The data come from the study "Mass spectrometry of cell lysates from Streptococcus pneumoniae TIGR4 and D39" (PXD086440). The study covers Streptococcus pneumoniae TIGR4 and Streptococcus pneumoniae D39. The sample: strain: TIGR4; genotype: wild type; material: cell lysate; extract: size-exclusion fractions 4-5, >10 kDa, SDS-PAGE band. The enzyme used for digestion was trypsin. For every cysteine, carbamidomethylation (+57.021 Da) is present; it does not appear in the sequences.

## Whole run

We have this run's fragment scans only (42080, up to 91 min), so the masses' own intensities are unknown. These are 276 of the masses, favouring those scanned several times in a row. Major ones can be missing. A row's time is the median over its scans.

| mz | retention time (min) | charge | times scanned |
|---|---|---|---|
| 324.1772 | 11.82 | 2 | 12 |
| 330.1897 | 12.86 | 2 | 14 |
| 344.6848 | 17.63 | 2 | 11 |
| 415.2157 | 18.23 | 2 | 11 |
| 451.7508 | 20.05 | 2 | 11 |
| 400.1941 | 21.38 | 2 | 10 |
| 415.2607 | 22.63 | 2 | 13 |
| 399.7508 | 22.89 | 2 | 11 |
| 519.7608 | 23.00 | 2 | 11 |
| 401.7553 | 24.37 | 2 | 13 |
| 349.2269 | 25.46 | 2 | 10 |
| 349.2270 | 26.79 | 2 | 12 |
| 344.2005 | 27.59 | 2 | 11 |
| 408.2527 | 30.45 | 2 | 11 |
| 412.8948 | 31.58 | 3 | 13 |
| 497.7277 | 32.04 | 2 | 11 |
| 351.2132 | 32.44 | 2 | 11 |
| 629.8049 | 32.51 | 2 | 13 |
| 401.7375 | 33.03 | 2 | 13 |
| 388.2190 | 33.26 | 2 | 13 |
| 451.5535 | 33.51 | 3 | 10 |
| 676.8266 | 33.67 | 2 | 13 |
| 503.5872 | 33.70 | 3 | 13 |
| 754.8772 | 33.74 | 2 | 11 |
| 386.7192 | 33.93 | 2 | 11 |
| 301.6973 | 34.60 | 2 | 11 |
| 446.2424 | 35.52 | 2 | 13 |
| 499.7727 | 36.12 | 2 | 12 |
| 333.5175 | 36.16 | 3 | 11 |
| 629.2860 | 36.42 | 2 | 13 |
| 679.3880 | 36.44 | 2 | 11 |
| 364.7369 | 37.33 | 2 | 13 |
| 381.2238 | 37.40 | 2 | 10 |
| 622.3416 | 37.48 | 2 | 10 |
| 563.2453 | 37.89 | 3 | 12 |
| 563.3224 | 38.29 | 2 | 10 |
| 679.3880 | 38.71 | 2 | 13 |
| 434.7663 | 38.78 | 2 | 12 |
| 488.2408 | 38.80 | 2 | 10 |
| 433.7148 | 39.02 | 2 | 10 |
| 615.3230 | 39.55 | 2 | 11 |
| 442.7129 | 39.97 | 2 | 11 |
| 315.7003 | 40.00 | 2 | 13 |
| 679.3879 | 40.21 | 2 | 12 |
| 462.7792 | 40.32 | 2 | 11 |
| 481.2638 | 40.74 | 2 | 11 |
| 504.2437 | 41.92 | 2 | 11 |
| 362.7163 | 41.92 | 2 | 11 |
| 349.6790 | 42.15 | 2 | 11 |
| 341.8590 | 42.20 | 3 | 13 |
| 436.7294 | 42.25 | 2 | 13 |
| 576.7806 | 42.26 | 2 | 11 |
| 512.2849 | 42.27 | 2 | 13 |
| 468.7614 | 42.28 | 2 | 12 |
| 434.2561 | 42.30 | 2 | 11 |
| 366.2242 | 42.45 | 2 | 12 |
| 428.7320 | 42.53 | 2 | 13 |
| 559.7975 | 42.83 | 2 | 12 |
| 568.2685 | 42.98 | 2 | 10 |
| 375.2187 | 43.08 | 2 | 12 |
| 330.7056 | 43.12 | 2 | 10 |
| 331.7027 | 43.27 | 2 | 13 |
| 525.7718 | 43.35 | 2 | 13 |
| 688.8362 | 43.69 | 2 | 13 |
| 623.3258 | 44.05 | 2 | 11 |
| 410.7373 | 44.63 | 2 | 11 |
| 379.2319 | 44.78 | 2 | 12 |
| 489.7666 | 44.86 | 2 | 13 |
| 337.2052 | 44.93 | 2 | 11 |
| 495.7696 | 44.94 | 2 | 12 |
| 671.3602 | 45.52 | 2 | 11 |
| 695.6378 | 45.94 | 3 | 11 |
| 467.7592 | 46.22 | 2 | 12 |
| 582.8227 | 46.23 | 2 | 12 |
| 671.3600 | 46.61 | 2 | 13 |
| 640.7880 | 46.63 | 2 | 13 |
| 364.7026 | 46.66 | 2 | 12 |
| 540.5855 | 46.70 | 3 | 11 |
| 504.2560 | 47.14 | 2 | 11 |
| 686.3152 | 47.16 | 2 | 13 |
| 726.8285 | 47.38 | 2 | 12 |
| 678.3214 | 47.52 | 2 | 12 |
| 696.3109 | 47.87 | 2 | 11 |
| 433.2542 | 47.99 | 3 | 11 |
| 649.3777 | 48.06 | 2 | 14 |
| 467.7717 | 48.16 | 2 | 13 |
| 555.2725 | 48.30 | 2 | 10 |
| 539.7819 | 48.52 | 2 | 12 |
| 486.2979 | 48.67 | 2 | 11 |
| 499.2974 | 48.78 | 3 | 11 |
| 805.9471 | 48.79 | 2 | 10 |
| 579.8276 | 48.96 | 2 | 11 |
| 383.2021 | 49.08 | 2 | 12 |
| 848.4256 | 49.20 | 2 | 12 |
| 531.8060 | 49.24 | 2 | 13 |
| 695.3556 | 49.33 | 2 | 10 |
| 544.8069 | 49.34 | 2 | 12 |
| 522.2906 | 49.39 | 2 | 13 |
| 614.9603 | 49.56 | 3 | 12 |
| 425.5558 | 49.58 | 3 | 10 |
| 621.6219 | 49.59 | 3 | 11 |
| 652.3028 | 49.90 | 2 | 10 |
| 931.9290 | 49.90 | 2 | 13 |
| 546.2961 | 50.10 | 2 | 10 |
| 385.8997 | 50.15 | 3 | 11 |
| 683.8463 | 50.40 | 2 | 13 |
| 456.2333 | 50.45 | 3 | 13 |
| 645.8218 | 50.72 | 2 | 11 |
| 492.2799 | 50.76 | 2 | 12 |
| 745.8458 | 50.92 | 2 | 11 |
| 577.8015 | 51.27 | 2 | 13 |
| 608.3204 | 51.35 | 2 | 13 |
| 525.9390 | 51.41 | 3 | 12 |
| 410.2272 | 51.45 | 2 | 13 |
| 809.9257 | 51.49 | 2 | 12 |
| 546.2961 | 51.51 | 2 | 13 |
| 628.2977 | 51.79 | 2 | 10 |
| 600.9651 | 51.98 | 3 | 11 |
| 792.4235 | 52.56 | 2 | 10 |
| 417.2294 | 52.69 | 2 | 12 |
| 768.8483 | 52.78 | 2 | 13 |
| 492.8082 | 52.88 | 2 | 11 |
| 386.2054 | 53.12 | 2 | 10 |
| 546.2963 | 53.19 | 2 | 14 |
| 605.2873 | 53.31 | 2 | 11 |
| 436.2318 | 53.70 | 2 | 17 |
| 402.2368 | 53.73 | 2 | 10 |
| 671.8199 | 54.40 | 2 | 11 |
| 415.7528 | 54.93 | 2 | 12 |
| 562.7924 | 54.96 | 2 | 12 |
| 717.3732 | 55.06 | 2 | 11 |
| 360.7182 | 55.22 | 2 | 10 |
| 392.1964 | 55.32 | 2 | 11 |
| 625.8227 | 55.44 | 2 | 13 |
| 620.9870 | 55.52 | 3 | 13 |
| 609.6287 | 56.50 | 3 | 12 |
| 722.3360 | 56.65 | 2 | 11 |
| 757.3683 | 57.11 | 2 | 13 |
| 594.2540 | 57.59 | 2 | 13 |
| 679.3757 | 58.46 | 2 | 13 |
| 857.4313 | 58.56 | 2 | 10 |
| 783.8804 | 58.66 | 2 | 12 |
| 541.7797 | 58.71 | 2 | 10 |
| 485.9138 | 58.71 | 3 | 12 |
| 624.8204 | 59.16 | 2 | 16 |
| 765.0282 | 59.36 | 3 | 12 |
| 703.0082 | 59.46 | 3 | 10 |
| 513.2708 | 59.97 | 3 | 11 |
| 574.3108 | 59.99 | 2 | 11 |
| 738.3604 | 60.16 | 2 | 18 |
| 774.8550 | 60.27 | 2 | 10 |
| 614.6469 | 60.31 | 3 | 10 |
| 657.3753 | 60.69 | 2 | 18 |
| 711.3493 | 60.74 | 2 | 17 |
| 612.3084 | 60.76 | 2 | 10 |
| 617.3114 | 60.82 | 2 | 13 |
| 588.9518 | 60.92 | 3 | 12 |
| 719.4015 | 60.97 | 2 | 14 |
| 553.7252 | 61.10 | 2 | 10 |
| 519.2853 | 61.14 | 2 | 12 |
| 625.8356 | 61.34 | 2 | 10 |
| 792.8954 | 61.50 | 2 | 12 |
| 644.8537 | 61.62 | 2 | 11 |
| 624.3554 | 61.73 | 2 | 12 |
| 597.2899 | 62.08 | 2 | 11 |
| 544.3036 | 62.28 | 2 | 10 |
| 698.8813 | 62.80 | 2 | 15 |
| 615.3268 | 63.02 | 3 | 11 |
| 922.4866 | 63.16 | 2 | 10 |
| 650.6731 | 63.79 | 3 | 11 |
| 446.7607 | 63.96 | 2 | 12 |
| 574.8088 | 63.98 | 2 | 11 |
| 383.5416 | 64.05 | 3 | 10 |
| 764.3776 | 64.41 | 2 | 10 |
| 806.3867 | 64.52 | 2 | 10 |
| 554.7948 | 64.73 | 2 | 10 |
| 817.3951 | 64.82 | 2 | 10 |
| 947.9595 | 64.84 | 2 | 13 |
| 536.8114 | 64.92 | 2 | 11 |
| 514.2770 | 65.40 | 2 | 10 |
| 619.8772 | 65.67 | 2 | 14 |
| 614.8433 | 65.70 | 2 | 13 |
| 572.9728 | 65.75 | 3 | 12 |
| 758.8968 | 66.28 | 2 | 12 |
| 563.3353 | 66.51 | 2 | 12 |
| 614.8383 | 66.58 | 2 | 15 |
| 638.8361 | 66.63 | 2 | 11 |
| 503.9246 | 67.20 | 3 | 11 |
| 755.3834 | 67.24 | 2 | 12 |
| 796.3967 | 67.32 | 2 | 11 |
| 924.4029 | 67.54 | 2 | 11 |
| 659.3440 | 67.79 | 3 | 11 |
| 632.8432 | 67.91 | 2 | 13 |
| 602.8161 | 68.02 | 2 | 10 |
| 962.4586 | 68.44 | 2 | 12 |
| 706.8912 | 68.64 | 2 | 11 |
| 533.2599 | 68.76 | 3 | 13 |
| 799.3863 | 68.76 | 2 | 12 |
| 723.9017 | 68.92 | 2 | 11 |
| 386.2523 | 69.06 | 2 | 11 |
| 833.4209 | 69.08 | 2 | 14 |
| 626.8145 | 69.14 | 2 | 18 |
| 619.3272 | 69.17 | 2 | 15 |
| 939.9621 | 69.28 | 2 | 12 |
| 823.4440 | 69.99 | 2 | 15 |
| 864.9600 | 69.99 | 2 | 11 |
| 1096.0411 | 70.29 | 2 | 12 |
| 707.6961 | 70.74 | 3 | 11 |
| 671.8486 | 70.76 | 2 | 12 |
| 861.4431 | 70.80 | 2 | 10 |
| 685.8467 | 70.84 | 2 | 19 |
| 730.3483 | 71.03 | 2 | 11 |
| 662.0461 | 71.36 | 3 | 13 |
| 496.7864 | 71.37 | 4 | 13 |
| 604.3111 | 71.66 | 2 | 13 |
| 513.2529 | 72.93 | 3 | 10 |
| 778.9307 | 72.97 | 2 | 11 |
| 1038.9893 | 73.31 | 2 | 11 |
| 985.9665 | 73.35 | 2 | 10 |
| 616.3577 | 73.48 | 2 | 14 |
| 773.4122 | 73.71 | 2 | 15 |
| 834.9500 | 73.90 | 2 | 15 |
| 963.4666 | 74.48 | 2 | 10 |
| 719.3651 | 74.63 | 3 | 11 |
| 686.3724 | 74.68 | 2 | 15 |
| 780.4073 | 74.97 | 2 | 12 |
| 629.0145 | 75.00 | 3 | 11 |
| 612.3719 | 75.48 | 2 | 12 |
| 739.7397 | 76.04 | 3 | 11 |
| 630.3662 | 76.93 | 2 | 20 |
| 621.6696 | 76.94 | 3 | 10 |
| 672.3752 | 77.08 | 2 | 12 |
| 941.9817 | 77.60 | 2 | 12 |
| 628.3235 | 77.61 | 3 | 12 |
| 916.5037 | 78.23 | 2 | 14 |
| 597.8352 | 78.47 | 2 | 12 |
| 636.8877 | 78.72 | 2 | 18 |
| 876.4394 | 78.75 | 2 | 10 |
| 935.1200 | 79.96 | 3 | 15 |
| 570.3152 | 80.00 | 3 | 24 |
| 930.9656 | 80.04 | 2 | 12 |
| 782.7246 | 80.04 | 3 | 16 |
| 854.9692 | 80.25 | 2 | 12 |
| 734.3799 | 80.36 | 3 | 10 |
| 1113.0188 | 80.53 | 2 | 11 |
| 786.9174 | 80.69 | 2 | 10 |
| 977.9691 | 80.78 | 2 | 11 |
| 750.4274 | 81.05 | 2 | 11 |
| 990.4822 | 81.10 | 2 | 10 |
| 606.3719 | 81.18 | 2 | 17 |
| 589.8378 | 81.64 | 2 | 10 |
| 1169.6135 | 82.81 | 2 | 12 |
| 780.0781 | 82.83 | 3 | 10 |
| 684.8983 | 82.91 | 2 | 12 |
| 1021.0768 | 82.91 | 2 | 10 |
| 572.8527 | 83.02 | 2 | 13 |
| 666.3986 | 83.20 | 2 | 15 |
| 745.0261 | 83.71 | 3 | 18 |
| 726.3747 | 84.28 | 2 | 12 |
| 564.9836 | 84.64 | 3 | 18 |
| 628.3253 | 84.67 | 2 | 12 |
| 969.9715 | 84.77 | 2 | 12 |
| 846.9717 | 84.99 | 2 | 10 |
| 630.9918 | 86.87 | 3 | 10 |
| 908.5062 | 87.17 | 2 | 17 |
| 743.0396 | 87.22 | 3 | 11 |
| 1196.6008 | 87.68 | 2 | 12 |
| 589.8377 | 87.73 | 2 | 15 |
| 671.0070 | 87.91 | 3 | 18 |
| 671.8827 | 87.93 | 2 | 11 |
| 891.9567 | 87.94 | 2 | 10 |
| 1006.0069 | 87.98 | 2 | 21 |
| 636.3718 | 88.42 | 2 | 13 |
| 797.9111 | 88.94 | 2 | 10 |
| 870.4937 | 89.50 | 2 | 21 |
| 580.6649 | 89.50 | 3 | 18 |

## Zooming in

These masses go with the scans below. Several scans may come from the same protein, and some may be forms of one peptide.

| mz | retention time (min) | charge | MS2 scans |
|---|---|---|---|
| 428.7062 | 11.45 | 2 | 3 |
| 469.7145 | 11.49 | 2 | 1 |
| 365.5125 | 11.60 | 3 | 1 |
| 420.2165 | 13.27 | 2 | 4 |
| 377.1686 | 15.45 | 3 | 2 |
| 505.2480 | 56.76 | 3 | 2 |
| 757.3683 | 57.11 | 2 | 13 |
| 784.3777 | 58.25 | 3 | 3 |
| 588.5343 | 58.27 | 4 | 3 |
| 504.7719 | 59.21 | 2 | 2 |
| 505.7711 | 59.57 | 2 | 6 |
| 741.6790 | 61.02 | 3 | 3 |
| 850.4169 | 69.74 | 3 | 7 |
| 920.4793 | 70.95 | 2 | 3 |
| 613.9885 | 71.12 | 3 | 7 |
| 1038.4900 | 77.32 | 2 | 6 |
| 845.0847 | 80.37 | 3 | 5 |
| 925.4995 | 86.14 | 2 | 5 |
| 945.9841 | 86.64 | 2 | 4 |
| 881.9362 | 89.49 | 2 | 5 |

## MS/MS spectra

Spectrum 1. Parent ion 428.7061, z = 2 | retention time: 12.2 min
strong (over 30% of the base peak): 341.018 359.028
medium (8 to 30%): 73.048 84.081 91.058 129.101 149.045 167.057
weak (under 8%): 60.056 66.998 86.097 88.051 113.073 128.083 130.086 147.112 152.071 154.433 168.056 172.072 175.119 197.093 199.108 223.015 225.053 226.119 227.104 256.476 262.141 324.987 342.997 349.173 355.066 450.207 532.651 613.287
Ion assignments:
imm. K-NH3 84.081
y1-H2O 129.101
y1-NH3 130.086
y1 147.112
b2-H2O 226.119
b2-NH3 227.104
y2 262.141
y3 349.173
y5 613.287
Best match: KDYTSDK (confidence 90%)
Protein: Glucose-6-phosphate isomerase (pgi, Q04IA2)

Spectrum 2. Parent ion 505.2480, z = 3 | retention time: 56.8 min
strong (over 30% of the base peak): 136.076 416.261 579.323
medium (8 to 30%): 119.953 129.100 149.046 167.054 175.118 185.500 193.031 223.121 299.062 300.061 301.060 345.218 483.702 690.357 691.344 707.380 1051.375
Ion assignments:
imm. Y 136.076
y1 175.118
y4 416.261
y5 579.323
y6-NH3 690.357
y6 707.380
Best match: ISENEAYQYAAVR (confidence 90%)
Protein: Glucose-6-phosphate isomerase (pgi, Q04IA2)

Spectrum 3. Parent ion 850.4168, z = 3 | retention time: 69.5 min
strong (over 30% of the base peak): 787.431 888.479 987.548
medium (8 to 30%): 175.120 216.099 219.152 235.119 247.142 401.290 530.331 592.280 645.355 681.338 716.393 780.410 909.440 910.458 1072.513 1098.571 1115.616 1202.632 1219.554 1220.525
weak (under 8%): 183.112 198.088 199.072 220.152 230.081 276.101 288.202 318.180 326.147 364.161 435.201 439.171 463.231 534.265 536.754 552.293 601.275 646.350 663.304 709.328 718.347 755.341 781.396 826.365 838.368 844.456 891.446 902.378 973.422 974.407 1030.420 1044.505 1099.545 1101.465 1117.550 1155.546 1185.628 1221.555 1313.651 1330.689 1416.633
Ion assignments:
y1 175.120
internal QS-H2O 198.088
internal QS 216.099
a2 219.152
internal PH 235.119
b2 247.142
internal M(+15.99)Q 276.101
y2 288.202
b3 318.180
internal PHE 364.161
y3 401.290
internal APHE 435.201
internal PHEV 463.231
y4 530.331
b9(2+) 536.754
b5 552.293
b10-H2O(2+) 601.275
y5 645.355
b6 681.338
y6 716.393
internal PHEVEY 755.341
b7 780.410
y7 787.431
y8 888.479
b8-H2O 891.446
b8 909.440
y9 987.548
b9 1072.513
y10-NH3 1098.571
y10 1115.616
b10-CH4SO 1155.546
y11-NH3 1185.628
y11 1202.632
b10 1219.554
y12-NH3 1313.651
y12 1330.689
b12-H2O 1416.633
Best match: FVAPHEVEYM(+15.99)QSQVTAADELIR (confidence 99%)
Protein: Glucose-6-phosphate isomerase (pgi, Q04IA2)

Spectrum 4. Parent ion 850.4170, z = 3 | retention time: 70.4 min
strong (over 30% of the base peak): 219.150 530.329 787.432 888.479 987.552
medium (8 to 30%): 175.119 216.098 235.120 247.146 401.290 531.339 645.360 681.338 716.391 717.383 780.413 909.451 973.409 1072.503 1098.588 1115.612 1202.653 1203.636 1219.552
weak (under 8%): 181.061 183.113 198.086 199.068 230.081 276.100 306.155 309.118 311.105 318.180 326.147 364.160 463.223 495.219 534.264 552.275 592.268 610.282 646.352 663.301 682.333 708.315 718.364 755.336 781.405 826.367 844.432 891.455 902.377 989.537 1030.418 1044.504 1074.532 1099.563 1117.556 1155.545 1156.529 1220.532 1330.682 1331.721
The same precursor as scan 3. Recurring here: that scan's y5, y6, y7, y8, y9, y10, y11 and y12.
Ion assignments:
y1 175.119
internal QS 216.098
a2 219.150
internal PH 235.120
b2 247.146
internal M(+15.99)Q 276.100
internal APH 306.155
internal YM(+15.99) 311.105
b3 318.180
y3 401.290
internal HEVE 495.219
y4 530.329
b10(2+) 610.282
y5 645.360
b6 681.338
y6 716.391
internal PHEVEY 755.336
b7 780.413
y7 787.432
y8 888.479
b8 909.451
y9 987.552
b9 1072.503
y10-NH3 1098.588
y10 1115.612
b10-CH4SO 1155.545
y11 1202.653
b10 1219.552
y12 1330.682
Best match: FVAPHEVEYM(+15.99)QSQVTAADELIR (confidence 99%)
Protein: Glucose-6-phosphate isomerase (pgi, Q04IA2)

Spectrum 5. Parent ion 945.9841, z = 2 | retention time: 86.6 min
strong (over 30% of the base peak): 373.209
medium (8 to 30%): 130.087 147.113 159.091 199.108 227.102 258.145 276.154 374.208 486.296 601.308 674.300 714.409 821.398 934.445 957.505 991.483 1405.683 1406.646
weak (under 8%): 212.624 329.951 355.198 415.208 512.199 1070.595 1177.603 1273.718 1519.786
Ion assignments:
y1-NH3 130.087
y1 147.113
imm. W 159.091
internal PE-CO 199.108
internal PE 227.102
y2-H2O 258.145
y2 276.154
y3-H2O 355.198
y3 373.209
y4 486.296
y5 601.308
b8 674.300
y6 714.409
b10 934.445
y8 957.505
b11 991.483
y9 1070.595
b14 1405.683
Best match: KGTGAGSDFLGWLDLPEK (confidence 99%)
Protein: Glucose-6-phosphate isomerase (pgi, Q04IA2)

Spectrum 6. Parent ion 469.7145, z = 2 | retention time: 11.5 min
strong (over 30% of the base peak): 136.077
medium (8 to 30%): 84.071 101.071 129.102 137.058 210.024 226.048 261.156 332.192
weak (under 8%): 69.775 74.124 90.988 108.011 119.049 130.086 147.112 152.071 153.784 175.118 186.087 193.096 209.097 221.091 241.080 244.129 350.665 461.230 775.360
Ion assignments:
imm. Q 101.071
y1-H2O 129.102
y1-NH3 130.086
imm. Y 136.077
y1 147.112
internal GQ 186.087
a2 193.096
b2 221.091
y2-NH3 244.129
y2 261.156
y3 332.192
y6-H2O(2+) 350.665
y4 461.230
y7 775.360
Best match: YGQEEANK (confidence 99%)
Protein: Glucose-6-phosphate isomerase (pgi, Q04IA2)

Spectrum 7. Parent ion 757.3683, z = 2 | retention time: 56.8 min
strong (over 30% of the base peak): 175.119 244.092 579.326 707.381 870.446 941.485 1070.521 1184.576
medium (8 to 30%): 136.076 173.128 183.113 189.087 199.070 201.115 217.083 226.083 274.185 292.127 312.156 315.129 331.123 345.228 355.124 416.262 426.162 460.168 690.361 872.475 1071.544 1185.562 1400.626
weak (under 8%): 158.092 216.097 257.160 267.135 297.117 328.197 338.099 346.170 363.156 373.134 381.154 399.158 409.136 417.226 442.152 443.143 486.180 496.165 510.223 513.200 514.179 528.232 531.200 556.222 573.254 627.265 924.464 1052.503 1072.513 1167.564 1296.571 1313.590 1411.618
The same neutral mass as scan 2, at another charge and at about the same time. Shared peaks include that scan's y1, y4, y5 and y6.
Ion assignments:
imm. Y 136.076
y1-NH3 158.092
a2 173.128
y1 175.119
b2-H2O 183.113
internal SE-CO 189.087
internal SE-H2O 199.070
internal EN-CO 216.097
internal SE 217.083
internal EN-H2O 226.083
internal EN 244.092
y2-NH3 257.160
y2 274.185
internal YQ 292.127
internal NEA-H2O 297.117
b3-H2O 312.156
internal NEA 315.129
y3-NH3 328.197
internal SEN 331.123
y3 345.228
internal ENE-H2O 355.124
internal ENE 373.134
y4 416.262
internal SENE 460.168
b5-NH3 556.222
b5 573.254
y5 579.326
b6-NH3 627.265
y6-NH3 690.361
y6 707.381
y7 870.446
y8-NH3 924.464
y8 941.485
y9-H2O 1052.503
y9 1070.521
y10-NH3 1167.564
y10 1184.576
y11-NH3 1296.571
y11 1313.590
y12 1400.626
Best match: ISENEAYQYAAVR (confidence 99%)
Protein: Glucose-6-phosphate isomerase (pgi, Q04IA2)

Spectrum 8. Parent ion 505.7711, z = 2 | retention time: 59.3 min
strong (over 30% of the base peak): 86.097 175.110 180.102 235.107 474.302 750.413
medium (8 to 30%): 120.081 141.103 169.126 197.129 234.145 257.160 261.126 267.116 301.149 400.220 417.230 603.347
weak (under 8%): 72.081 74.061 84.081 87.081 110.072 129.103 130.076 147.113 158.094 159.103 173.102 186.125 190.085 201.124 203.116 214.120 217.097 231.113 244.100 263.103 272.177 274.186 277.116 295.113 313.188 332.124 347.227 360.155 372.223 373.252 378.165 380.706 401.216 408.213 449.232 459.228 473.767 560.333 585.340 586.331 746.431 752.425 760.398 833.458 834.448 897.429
Ion assignments:
imm. V 72.081
imm. T 74.061
imm. L/I 86.097
imm. F 120.081
y1-NH3 158.094
b2-CH4SO 197.129
y2-NH3 257.160
b2 261.126
y2 274.186
internal FET-H2O 360.155
y3 373.252
internal FET 378.165
y7-CH4SO(2+) 417.230
y7(2+) 449.232
precursor-CH4SO(2+) 473.767
y4 474.302
y5-H2O 585.340
y5 603.347
y6 750.413
Best match: IM(+15.99)FETVVR (confidence 99%)
Protein: Glucose-6-phosphate isomerase (pgi, Q04IA2)

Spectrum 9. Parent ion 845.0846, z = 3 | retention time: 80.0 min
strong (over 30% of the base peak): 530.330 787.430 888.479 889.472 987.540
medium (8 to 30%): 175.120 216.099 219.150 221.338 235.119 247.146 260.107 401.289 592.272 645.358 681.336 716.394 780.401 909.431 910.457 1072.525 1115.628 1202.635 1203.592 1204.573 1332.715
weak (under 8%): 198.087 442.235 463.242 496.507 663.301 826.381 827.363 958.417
Against scan 3, the neutral mass is about 16.00 Da lighter. Recurring here: that scan's y3, y4, y5, y6, y7, y8, y9 and y11.
Ion assignments:
y1 175.120
internal QS-H2O 198.087
internal QS 216.099
a2 219.150
internal PH 235.119
b2 247.146
internal MQ 260.107
y3 401.289
y4 530.330
internal PHEVE 592.272
y5 645.358
b6 681.336
y6 716.394
b7 780.401
y7 787.430
y8 888.479
b8 909.431
y9 987.540
b9 1072.525
y11 1202.635
Best match: FVAPHEVEYMQSQVTAADELIR (confidence 99%)
Protein: Glucose-6-phosphate isomerase (pgi, Q04IA2)

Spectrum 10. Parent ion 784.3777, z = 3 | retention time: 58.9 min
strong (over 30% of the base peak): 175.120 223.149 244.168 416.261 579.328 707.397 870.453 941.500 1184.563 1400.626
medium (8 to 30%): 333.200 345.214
Compared with scan 2, the neutral mass is about 837.39 Da heavier. Recurring here: that scan's y1, y4 and y5.
Ion assignments:
y1 175.120
y4 416.261
y5 579.328
y6 707.397
y7 870.453
y8 941.500
y10 1184.563
y12 1400.626
Best match: KDYTSDKISENEAYQYAAVR (confidence 90%)
Protein: Glucose-6-phosphate isomerase (pgi, Q04IA2)

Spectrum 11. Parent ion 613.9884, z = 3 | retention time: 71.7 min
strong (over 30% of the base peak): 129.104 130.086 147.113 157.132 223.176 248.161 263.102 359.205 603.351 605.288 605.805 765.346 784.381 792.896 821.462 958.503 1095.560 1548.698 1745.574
Ion assignments:
y1-H2O 129.104
y1-NH3 130.086
y1 147.113
y2 248.161
internal DF 263.102
y5 603.351
y13-NH3(2+) 784.381
y13(2+) 792.896
y7 821.462
y8 958.503
y9 1095.560
Best match: AAIDFLNHHFANLQTK (confidence 90%)
Protein: Glucose-6-phosphate isomerase (pgi, Q04IA2)

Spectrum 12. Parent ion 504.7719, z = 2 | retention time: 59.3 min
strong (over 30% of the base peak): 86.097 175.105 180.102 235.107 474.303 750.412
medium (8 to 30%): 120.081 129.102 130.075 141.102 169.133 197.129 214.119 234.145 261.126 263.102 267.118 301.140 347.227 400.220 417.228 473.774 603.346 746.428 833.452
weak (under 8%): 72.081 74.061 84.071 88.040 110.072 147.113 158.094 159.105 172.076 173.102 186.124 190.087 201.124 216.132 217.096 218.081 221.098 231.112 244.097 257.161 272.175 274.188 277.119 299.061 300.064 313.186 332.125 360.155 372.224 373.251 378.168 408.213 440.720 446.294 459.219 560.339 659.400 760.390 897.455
Ion assignments:
imm. V 72.081
imm. L/I 86.097
a1 88.040
imm. F 120.081
y1-H2O 129.102
y1 147.113
y2-H2O 216.132
y2 234.145
a2 235.107
b2 263.102
internal VNV 313.186
b3-H2O 332.125
y3 347.227
internal SVNV 400.220
y4 446.294
y5 560.339
y6 659.400
y7 746.428
Best match: DFSVNVISK (confidence 99%)
Protein: Glucose-6-phosphate isomerase (pgi, Q04IA2)
Likely interfering peptide: IM(+15.99)FETVVR, charge 2, m/z 505.77; its peaks: b2 261.126, y2 274.188, y3 373.251, y4 474.303, y5 603.346, y6 750.412

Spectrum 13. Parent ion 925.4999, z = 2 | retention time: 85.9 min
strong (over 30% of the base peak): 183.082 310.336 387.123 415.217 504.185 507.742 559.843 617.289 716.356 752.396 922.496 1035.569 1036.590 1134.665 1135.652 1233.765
Ion assignments:
internal SDVL 415.217
b5 504.185
b6 617.289
b7 716.356
y8 752.396
y10 922.496
y11 1035.569
y12 1134.665
Best match: SDSDVLVVIGIGGSYLGAK (confidence 90%)
Protein: Glucose-6-phosphate isomerase (pgi, Q04IA2)

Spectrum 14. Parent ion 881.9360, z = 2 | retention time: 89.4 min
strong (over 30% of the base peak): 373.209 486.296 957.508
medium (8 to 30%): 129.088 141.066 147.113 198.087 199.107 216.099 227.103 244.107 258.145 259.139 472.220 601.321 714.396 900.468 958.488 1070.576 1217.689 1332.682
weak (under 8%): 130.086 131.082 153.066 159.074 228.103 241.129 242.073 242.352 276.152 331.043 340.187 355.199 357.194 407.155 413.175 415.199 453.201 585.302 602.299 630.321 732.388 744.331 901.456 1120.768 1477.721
Compared with scan 5, this peptide measures about 128.10 Da lighter. Shared peaks include scan 5's y1, y2, y3, y4, y5, y6, y8 and y9.
Ion assignments:
y1-NH3 130.086
a2 131.082
b2-H2O 141.066
y1 147.113
b2 159.074
b3-H2O 198.087
internal PE-CO 199.107
b3 216.099
internal PE 227.103
internal GW 244.107
y2-H2O 258.145
y2 276.152
internal LPE 340.187
y3-H2O 355.199
internal LGW 357.194
y3 373.209
internal GSDF 407.155
b6-H2O 413.175
internal WLD 415.199
internal GWLD 472.220
y4 486.296
y5 601.321
y6 714.396
y7 900.468
y8 957.508
y9 1070.576
y11 1332.682
Best match: GTGAGSDFLGWLDLPEK (confidence 99%)
Protein: Glucose-6-phosphate isomerase (pgi, Q04IA2)

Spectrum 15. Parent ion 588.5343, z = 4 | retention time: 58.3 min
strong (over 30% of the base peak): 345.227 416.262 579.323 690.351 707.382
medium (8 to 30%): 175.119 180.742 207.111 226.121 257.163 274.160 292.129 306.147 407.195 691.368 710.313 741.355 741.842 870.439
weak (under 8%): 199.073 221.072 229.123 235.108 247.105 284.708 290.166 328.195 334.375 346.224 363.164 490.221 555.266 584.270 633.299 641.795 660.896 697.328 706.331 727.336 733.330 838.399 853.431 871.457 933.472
Same neutral mass as scan 10, in a different charge state. Shared peaks include that scan's y1, y4, y5, y6 and y7.
Ion assignments:
y1 175.119
internal AY-CO 207.111
b2-H2O 226.121
internal AY 235.108
y2-NH3 257.163
y5(2+) 290.166
internal YQ 292.129
internal YAA 306.147
y3-NH3 328.195
y3 345.227
internal AYQ 363.164
b3 407.195
y4 416.262
b4-H2O 490.221
y5 579.323
b10(2+) 584.270
y6-NH3 690.351
y6 707.382
b6 710.313
b13(2+) 741.355
b7 838.399
y7-NH3 853.431
y7 870.439
b8-H2O 933.472
Best match: KDYTSDKISENEAYQYAAVR (confidence 99%)
Protein: Glucose-6-phosphate isomerase (pgi, Q04IA2)

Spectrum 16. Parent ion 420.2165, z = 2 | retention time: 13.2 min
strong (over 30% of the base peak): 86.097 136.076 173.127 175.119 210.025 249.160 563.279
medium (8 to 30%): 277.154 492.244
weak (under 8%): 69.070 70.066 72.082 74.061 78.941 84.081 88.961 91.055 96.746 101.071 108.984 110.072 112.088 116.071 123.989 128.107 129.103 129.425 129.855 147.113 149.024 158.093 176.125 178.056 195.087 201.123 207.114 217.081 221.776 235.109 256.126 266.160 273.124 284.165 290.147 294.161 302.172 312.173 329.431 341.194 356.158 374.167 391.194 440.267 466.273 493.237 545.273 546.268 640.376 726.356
Ion assignments:
imm. T 74.061
imm. L/I 86.097
imm. R-NH3 112.088
imm. Y 136.076
y1-NH3 158.093
y1 175.119
internal YA-CO 207.114
internal TD 217.081
internal YA 235.109
a2 249.160
y2-NH3 273.124
b2 277.154
y2 290.147
y3-NH3 374.167
y3 391.194
y4 492.244
y5-H2O 545.273
y5 563.279
y6 726.356
Best match: IYATTDR (confidence 99%)
Protein: Glucose-6-phosphate isomerase (pgi, Q04IA2)

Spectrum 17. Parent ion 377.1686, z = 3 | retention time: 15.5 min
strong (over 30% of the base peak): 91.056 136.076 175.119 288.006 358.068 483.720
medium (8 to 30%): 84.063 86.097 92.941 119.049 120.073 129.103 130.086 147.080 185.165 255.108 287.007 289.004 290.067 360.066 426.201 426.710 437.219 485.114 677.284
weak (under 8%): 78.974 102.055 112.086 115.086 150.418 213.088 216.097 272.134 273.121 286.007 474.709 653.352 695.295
Ion assignments:
imm. E 102.055
imm. R-NH3 112.086
imm. Y 136.076
y1 175.119
y2-H2O 272.134
y2-NH3 273.121
y6(2+) 426.201
y3 437.219
y7-H2O(2+) 474.709
y7(2+) 483.720
y5-H2O 677.284
y5 695.295
Best match: YDREEFDR (confidence 99%)
Protein: Glucose-6-phosphate isomerase (pgi, Q04IA2)

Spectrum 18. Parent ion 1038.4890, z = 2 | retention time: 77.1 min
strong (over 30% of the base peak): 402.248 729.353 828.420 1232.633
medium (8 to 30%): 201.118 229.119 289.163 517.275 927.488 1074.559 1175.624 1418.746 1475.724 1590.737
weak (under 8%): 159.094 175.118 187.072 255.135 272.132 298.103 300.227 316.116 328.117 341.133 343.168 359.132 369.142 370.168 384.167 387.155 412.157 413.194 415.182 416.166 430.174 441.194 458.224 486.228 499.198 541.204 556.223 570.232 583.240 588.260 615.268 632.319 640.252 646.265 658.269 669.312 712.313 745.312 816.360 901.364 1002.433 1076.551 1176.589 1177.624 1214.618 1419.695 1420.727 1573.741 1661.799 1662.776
Ion assignments:
imm. W 159.094
y1 175.118
internal AD 187.072
b2 229.119
y3-NH3 272.132
y3 289.163
internal EAD-H2O 298.103
internal EAD 316.116
internal PDD 328.117
y4 402.248
b4 415.182
internal AN(+0.98)GW 430.174
a5 458.224
b5 486.228
y5 517.275
b6-H2O 583.240
y6-NH3 615.268
b7-H2O 640.252
b7 658.269
y7-NH3 712.313
y7 729.353
y8 828.420
b9 901.364
y9 927.488
b10 1002.433
y10 1074.559
y11 1175.624
y12-H2O 1214.618
y12 1232.633
y14 1475.724
y15-NH3 1573.741
y15 1590.737
y16 1661.799
Best match: VEADAN(+0.98)GWGTFVVPDDIGGR (confidence 99%)
Protein: Glucose-6-phosphate isomerase (pgi, Q04IA2)

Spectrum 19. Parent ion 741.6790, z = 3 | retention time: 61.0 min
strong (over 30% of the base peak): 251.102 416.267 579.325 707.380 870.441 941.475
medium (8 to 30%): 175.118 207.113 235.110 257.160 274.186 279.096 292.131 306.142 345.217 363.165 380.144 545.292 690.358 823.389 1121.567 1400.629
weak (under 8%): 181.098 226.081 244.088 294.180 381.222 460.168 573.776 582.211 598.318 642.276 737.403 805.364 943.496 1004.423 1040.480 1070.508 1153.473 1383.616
Compared with scan 15, this peptide measures about 128.09 Da lighter. The peaks in common include that scan's y1, y4, y5, y6 and y7. Moved by the same mass: scan 15's b3 to 279.096 (b2 here), b6 to 582.211 (b5 here).
Ion assignments:
y1 175.118
a2 251.102
y2-NH3 257.160
y2 274.186
b2 279.096
internal YQ 292.131
internal YAA 306.142
internal AYQ 363.165
b3 380.144
y4 416.267
internal SENE 460.168
y5 579.325
b5 582.211
y6-NH3 690.358
y6 707.380
b7-H2O 805.364
b7 823.389
y7 870.441
y8 941.475
y9 1070.508
y12-NH3 1383.616
y12 1400.629
Best match: DYTSDKISENEAYQYAAVR (confidence 99%)
Protein: Glucose-6-phosphate isomerase (pgi, Q04IA2)

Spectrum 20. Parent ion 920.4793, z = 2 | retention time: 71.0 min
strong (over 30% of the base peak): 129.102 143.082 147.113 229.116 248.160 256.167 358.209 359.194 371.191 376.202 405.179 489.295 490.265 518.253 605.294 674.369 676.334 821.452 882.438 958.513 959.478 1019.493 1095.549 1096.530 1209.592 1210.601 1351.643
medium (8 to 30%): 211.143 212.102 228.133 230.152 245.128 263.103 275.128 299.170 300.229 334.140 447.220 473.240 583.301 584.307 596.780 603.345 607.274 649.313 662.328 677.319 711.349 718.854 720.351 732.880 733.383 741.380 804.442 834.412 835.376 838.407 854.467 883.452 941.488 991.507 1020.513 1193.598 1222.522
Same neutral mass as scan 11, in a different charge state. The peaks in common include scan 11's y1, y2, y5, y7, y8 and y9.
Ion assignments:
y1-H2O 129.102
b2 143.082
y1 147.113
internal LN 228.133
internal ID 229.116
y2-H2O 230.152
y2 248.160
b3 256.167
internal DF 263.103
internal ANL 299.170
y3-H2O 358.209
y3-NH3 359.194
b4 371.191
internal AIDF 447.220
y4 489.295
a5 490.265
b5 518.253
y5 603.345
b12(2+) 676.334
b13(2+) 732.880
b13(2+) iso1 733.383
y7 821.452
b15-H2O(2+) 838.407
b8 882.438
y8-NH3 941.488
y8 958.513
a9 991.507
b9 1019.493
y9 1095.549
y10 1209.592
y10 iso1 1210.601
b12 1351.643
Best match: AAIDFLNHHFANLQTK (confidence 99%)
Protein: Glucose-6-phosphate isomerase (pgi, Q04IA2)

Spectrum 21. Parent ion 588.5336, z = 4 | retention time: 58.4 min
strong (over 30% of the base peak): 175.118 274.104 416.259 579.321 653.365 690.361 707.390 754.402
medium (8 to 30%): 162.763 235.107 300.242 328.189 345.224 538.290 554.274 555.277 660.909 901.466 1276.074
The same precursor as scan 15 and at about the same time. The peaks in common include that scan's y1, y3, y4, y5 and y6.
Ion assignments:
y1 175.118
internal AY 235.107
y3 345.224
y4 416.259
y5 579.321
y6-NH3 690.361
y6 707.390
Best match: KDYTSDKISENEAYQYAAVR (confidence 90%)
Protein: Glucose-6-phosphate isomerase (pgi, Q04IA2)

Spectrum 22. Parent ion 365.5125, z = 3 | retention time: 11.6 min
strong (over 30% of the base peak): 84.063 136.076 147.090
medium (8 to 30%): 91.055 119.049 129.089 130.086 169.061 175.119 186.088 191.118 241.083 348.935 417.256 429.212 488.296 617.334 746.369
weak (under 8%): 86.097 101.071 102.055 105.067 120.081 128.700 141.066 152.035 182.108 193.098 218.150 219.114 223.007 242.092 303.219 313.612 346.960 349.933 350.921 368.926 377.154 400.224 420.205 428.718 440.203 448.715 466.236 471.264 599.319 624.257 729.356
Relative to scan 6, the neutral mass is about 156.10 Da heavier. Shifted by that mass: scan 6's y1 to 303.219 (y2 here), y2 to 417.256 (y3 here), y3 to 488.296 (y4 here), y4 to 617.334 (y5 here).
Ion assignments:
imm. Q 101.071
imm. E 102.055
imm. Y 136.076
y1 175.119
internal GQ 186.088
a2 193.098
y2 303.219
y3-NH3 400.224
y3 417.256
y7-H2O(2+) 428.718
y7-NH3(2+) 429.212
y8(2+) 466.236
y4-NH3 471.264
y4 488.296
y5-H2O 599.319
y5 617.334
y6-NH3 729.356
y6 746.369
Best match: YGQEEANKR (confidence 99%)
Protein: Glucose-6-phosphate isomerase (pgi, Q04IA2)

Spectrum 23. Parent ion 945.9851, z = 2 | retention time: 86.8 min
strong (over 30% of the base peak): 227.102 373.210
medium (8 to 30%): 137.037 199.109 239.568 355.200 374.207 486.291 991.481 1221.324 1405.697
Same precursor as scan 5 and at about the same time. Recurring here: scan 5's b11, b14, y3 and y4.
Ion assignments:
internal PE-CO 199.109
internal PE 227.102
y3-H2O 355.200
y3 373.210
y4 486.291
b11 991.481
b14 1405.697
Best match: KGTGAGSDFLGWLDLPEK (confidence 60%)
Protein: Glucose-6-phosphate isomerase (pgi, Q04IA2), if the peptide is right

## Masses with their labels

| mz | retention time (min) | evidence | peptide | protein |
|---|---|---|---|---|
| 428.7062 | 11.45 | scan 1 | KDYTSDK | pgi |
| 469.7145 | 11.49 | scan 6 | YGQEEANK | pgi |
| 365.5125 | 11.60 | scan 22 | YGQEEANKR | pgi |
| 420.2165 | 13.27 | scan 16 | IYATTDR | pgi |
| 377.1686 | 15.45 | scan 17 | YDREEFDR | pgi |
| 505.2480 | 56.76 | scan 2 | ISENEAYQYAAVR | pgi |
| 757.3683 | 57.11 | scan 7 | ISENEAYQYAAVR | pgi |
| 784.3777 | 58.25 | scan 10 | KDYTSDKISENEAYQYAAVR | pgi |
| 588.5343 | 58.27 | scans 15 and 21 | KDYTSDKISENEAYQYAAVR | pgi |
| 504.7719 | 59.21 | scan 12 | DFSVNVISK | pgi |
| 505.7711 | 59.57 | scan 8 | IM(+15.99)FETVVR | pgi |
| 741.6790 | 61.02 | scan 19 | DYTSDKISENEAYQYAAVR | pgi |
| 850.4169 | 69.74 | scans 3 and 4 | FVAPHEVEYM(+15.99)QSQVTAADELIR | pgi |
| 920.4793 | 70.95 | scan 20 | AAIDFLNHHFANLQTK | pgi |
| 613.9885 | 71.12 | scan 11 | AAIDFLNHHFANLQTK | pgi |
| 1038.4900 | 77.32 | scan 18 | VEADAN(+0.98)GWGTFVVPDDIGGR | pgi |
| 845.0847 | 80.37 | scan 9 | FVAPHEVEYMQSQVTAADELIR | pgi |
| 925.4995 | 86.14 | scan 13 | SDSDVLVVIGIGGSYLGAK | pgi |
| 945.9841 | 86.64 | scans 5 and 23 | KGTGAGSDFLGWLDLPEK | pgi |
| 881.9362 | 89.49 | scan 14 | GTGAGSDFLGWLDLPEK | pgi |

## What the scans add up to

- Scans 1, 2, 3, 4, 5, 6, 7, 8, 9, 10, 11, 12, 13, 14, 15, 16, 17, 18, 19, 20, 21 and 22: 16 peptides of Glucose-6-phosphate isomerase (pgi, Q04IA2). These scans cover residues 15-62, 72-106, 137-145, 167-182, 189-208, 239-258 and 324-331 of its 449 residues. Scan 23 may belong here too.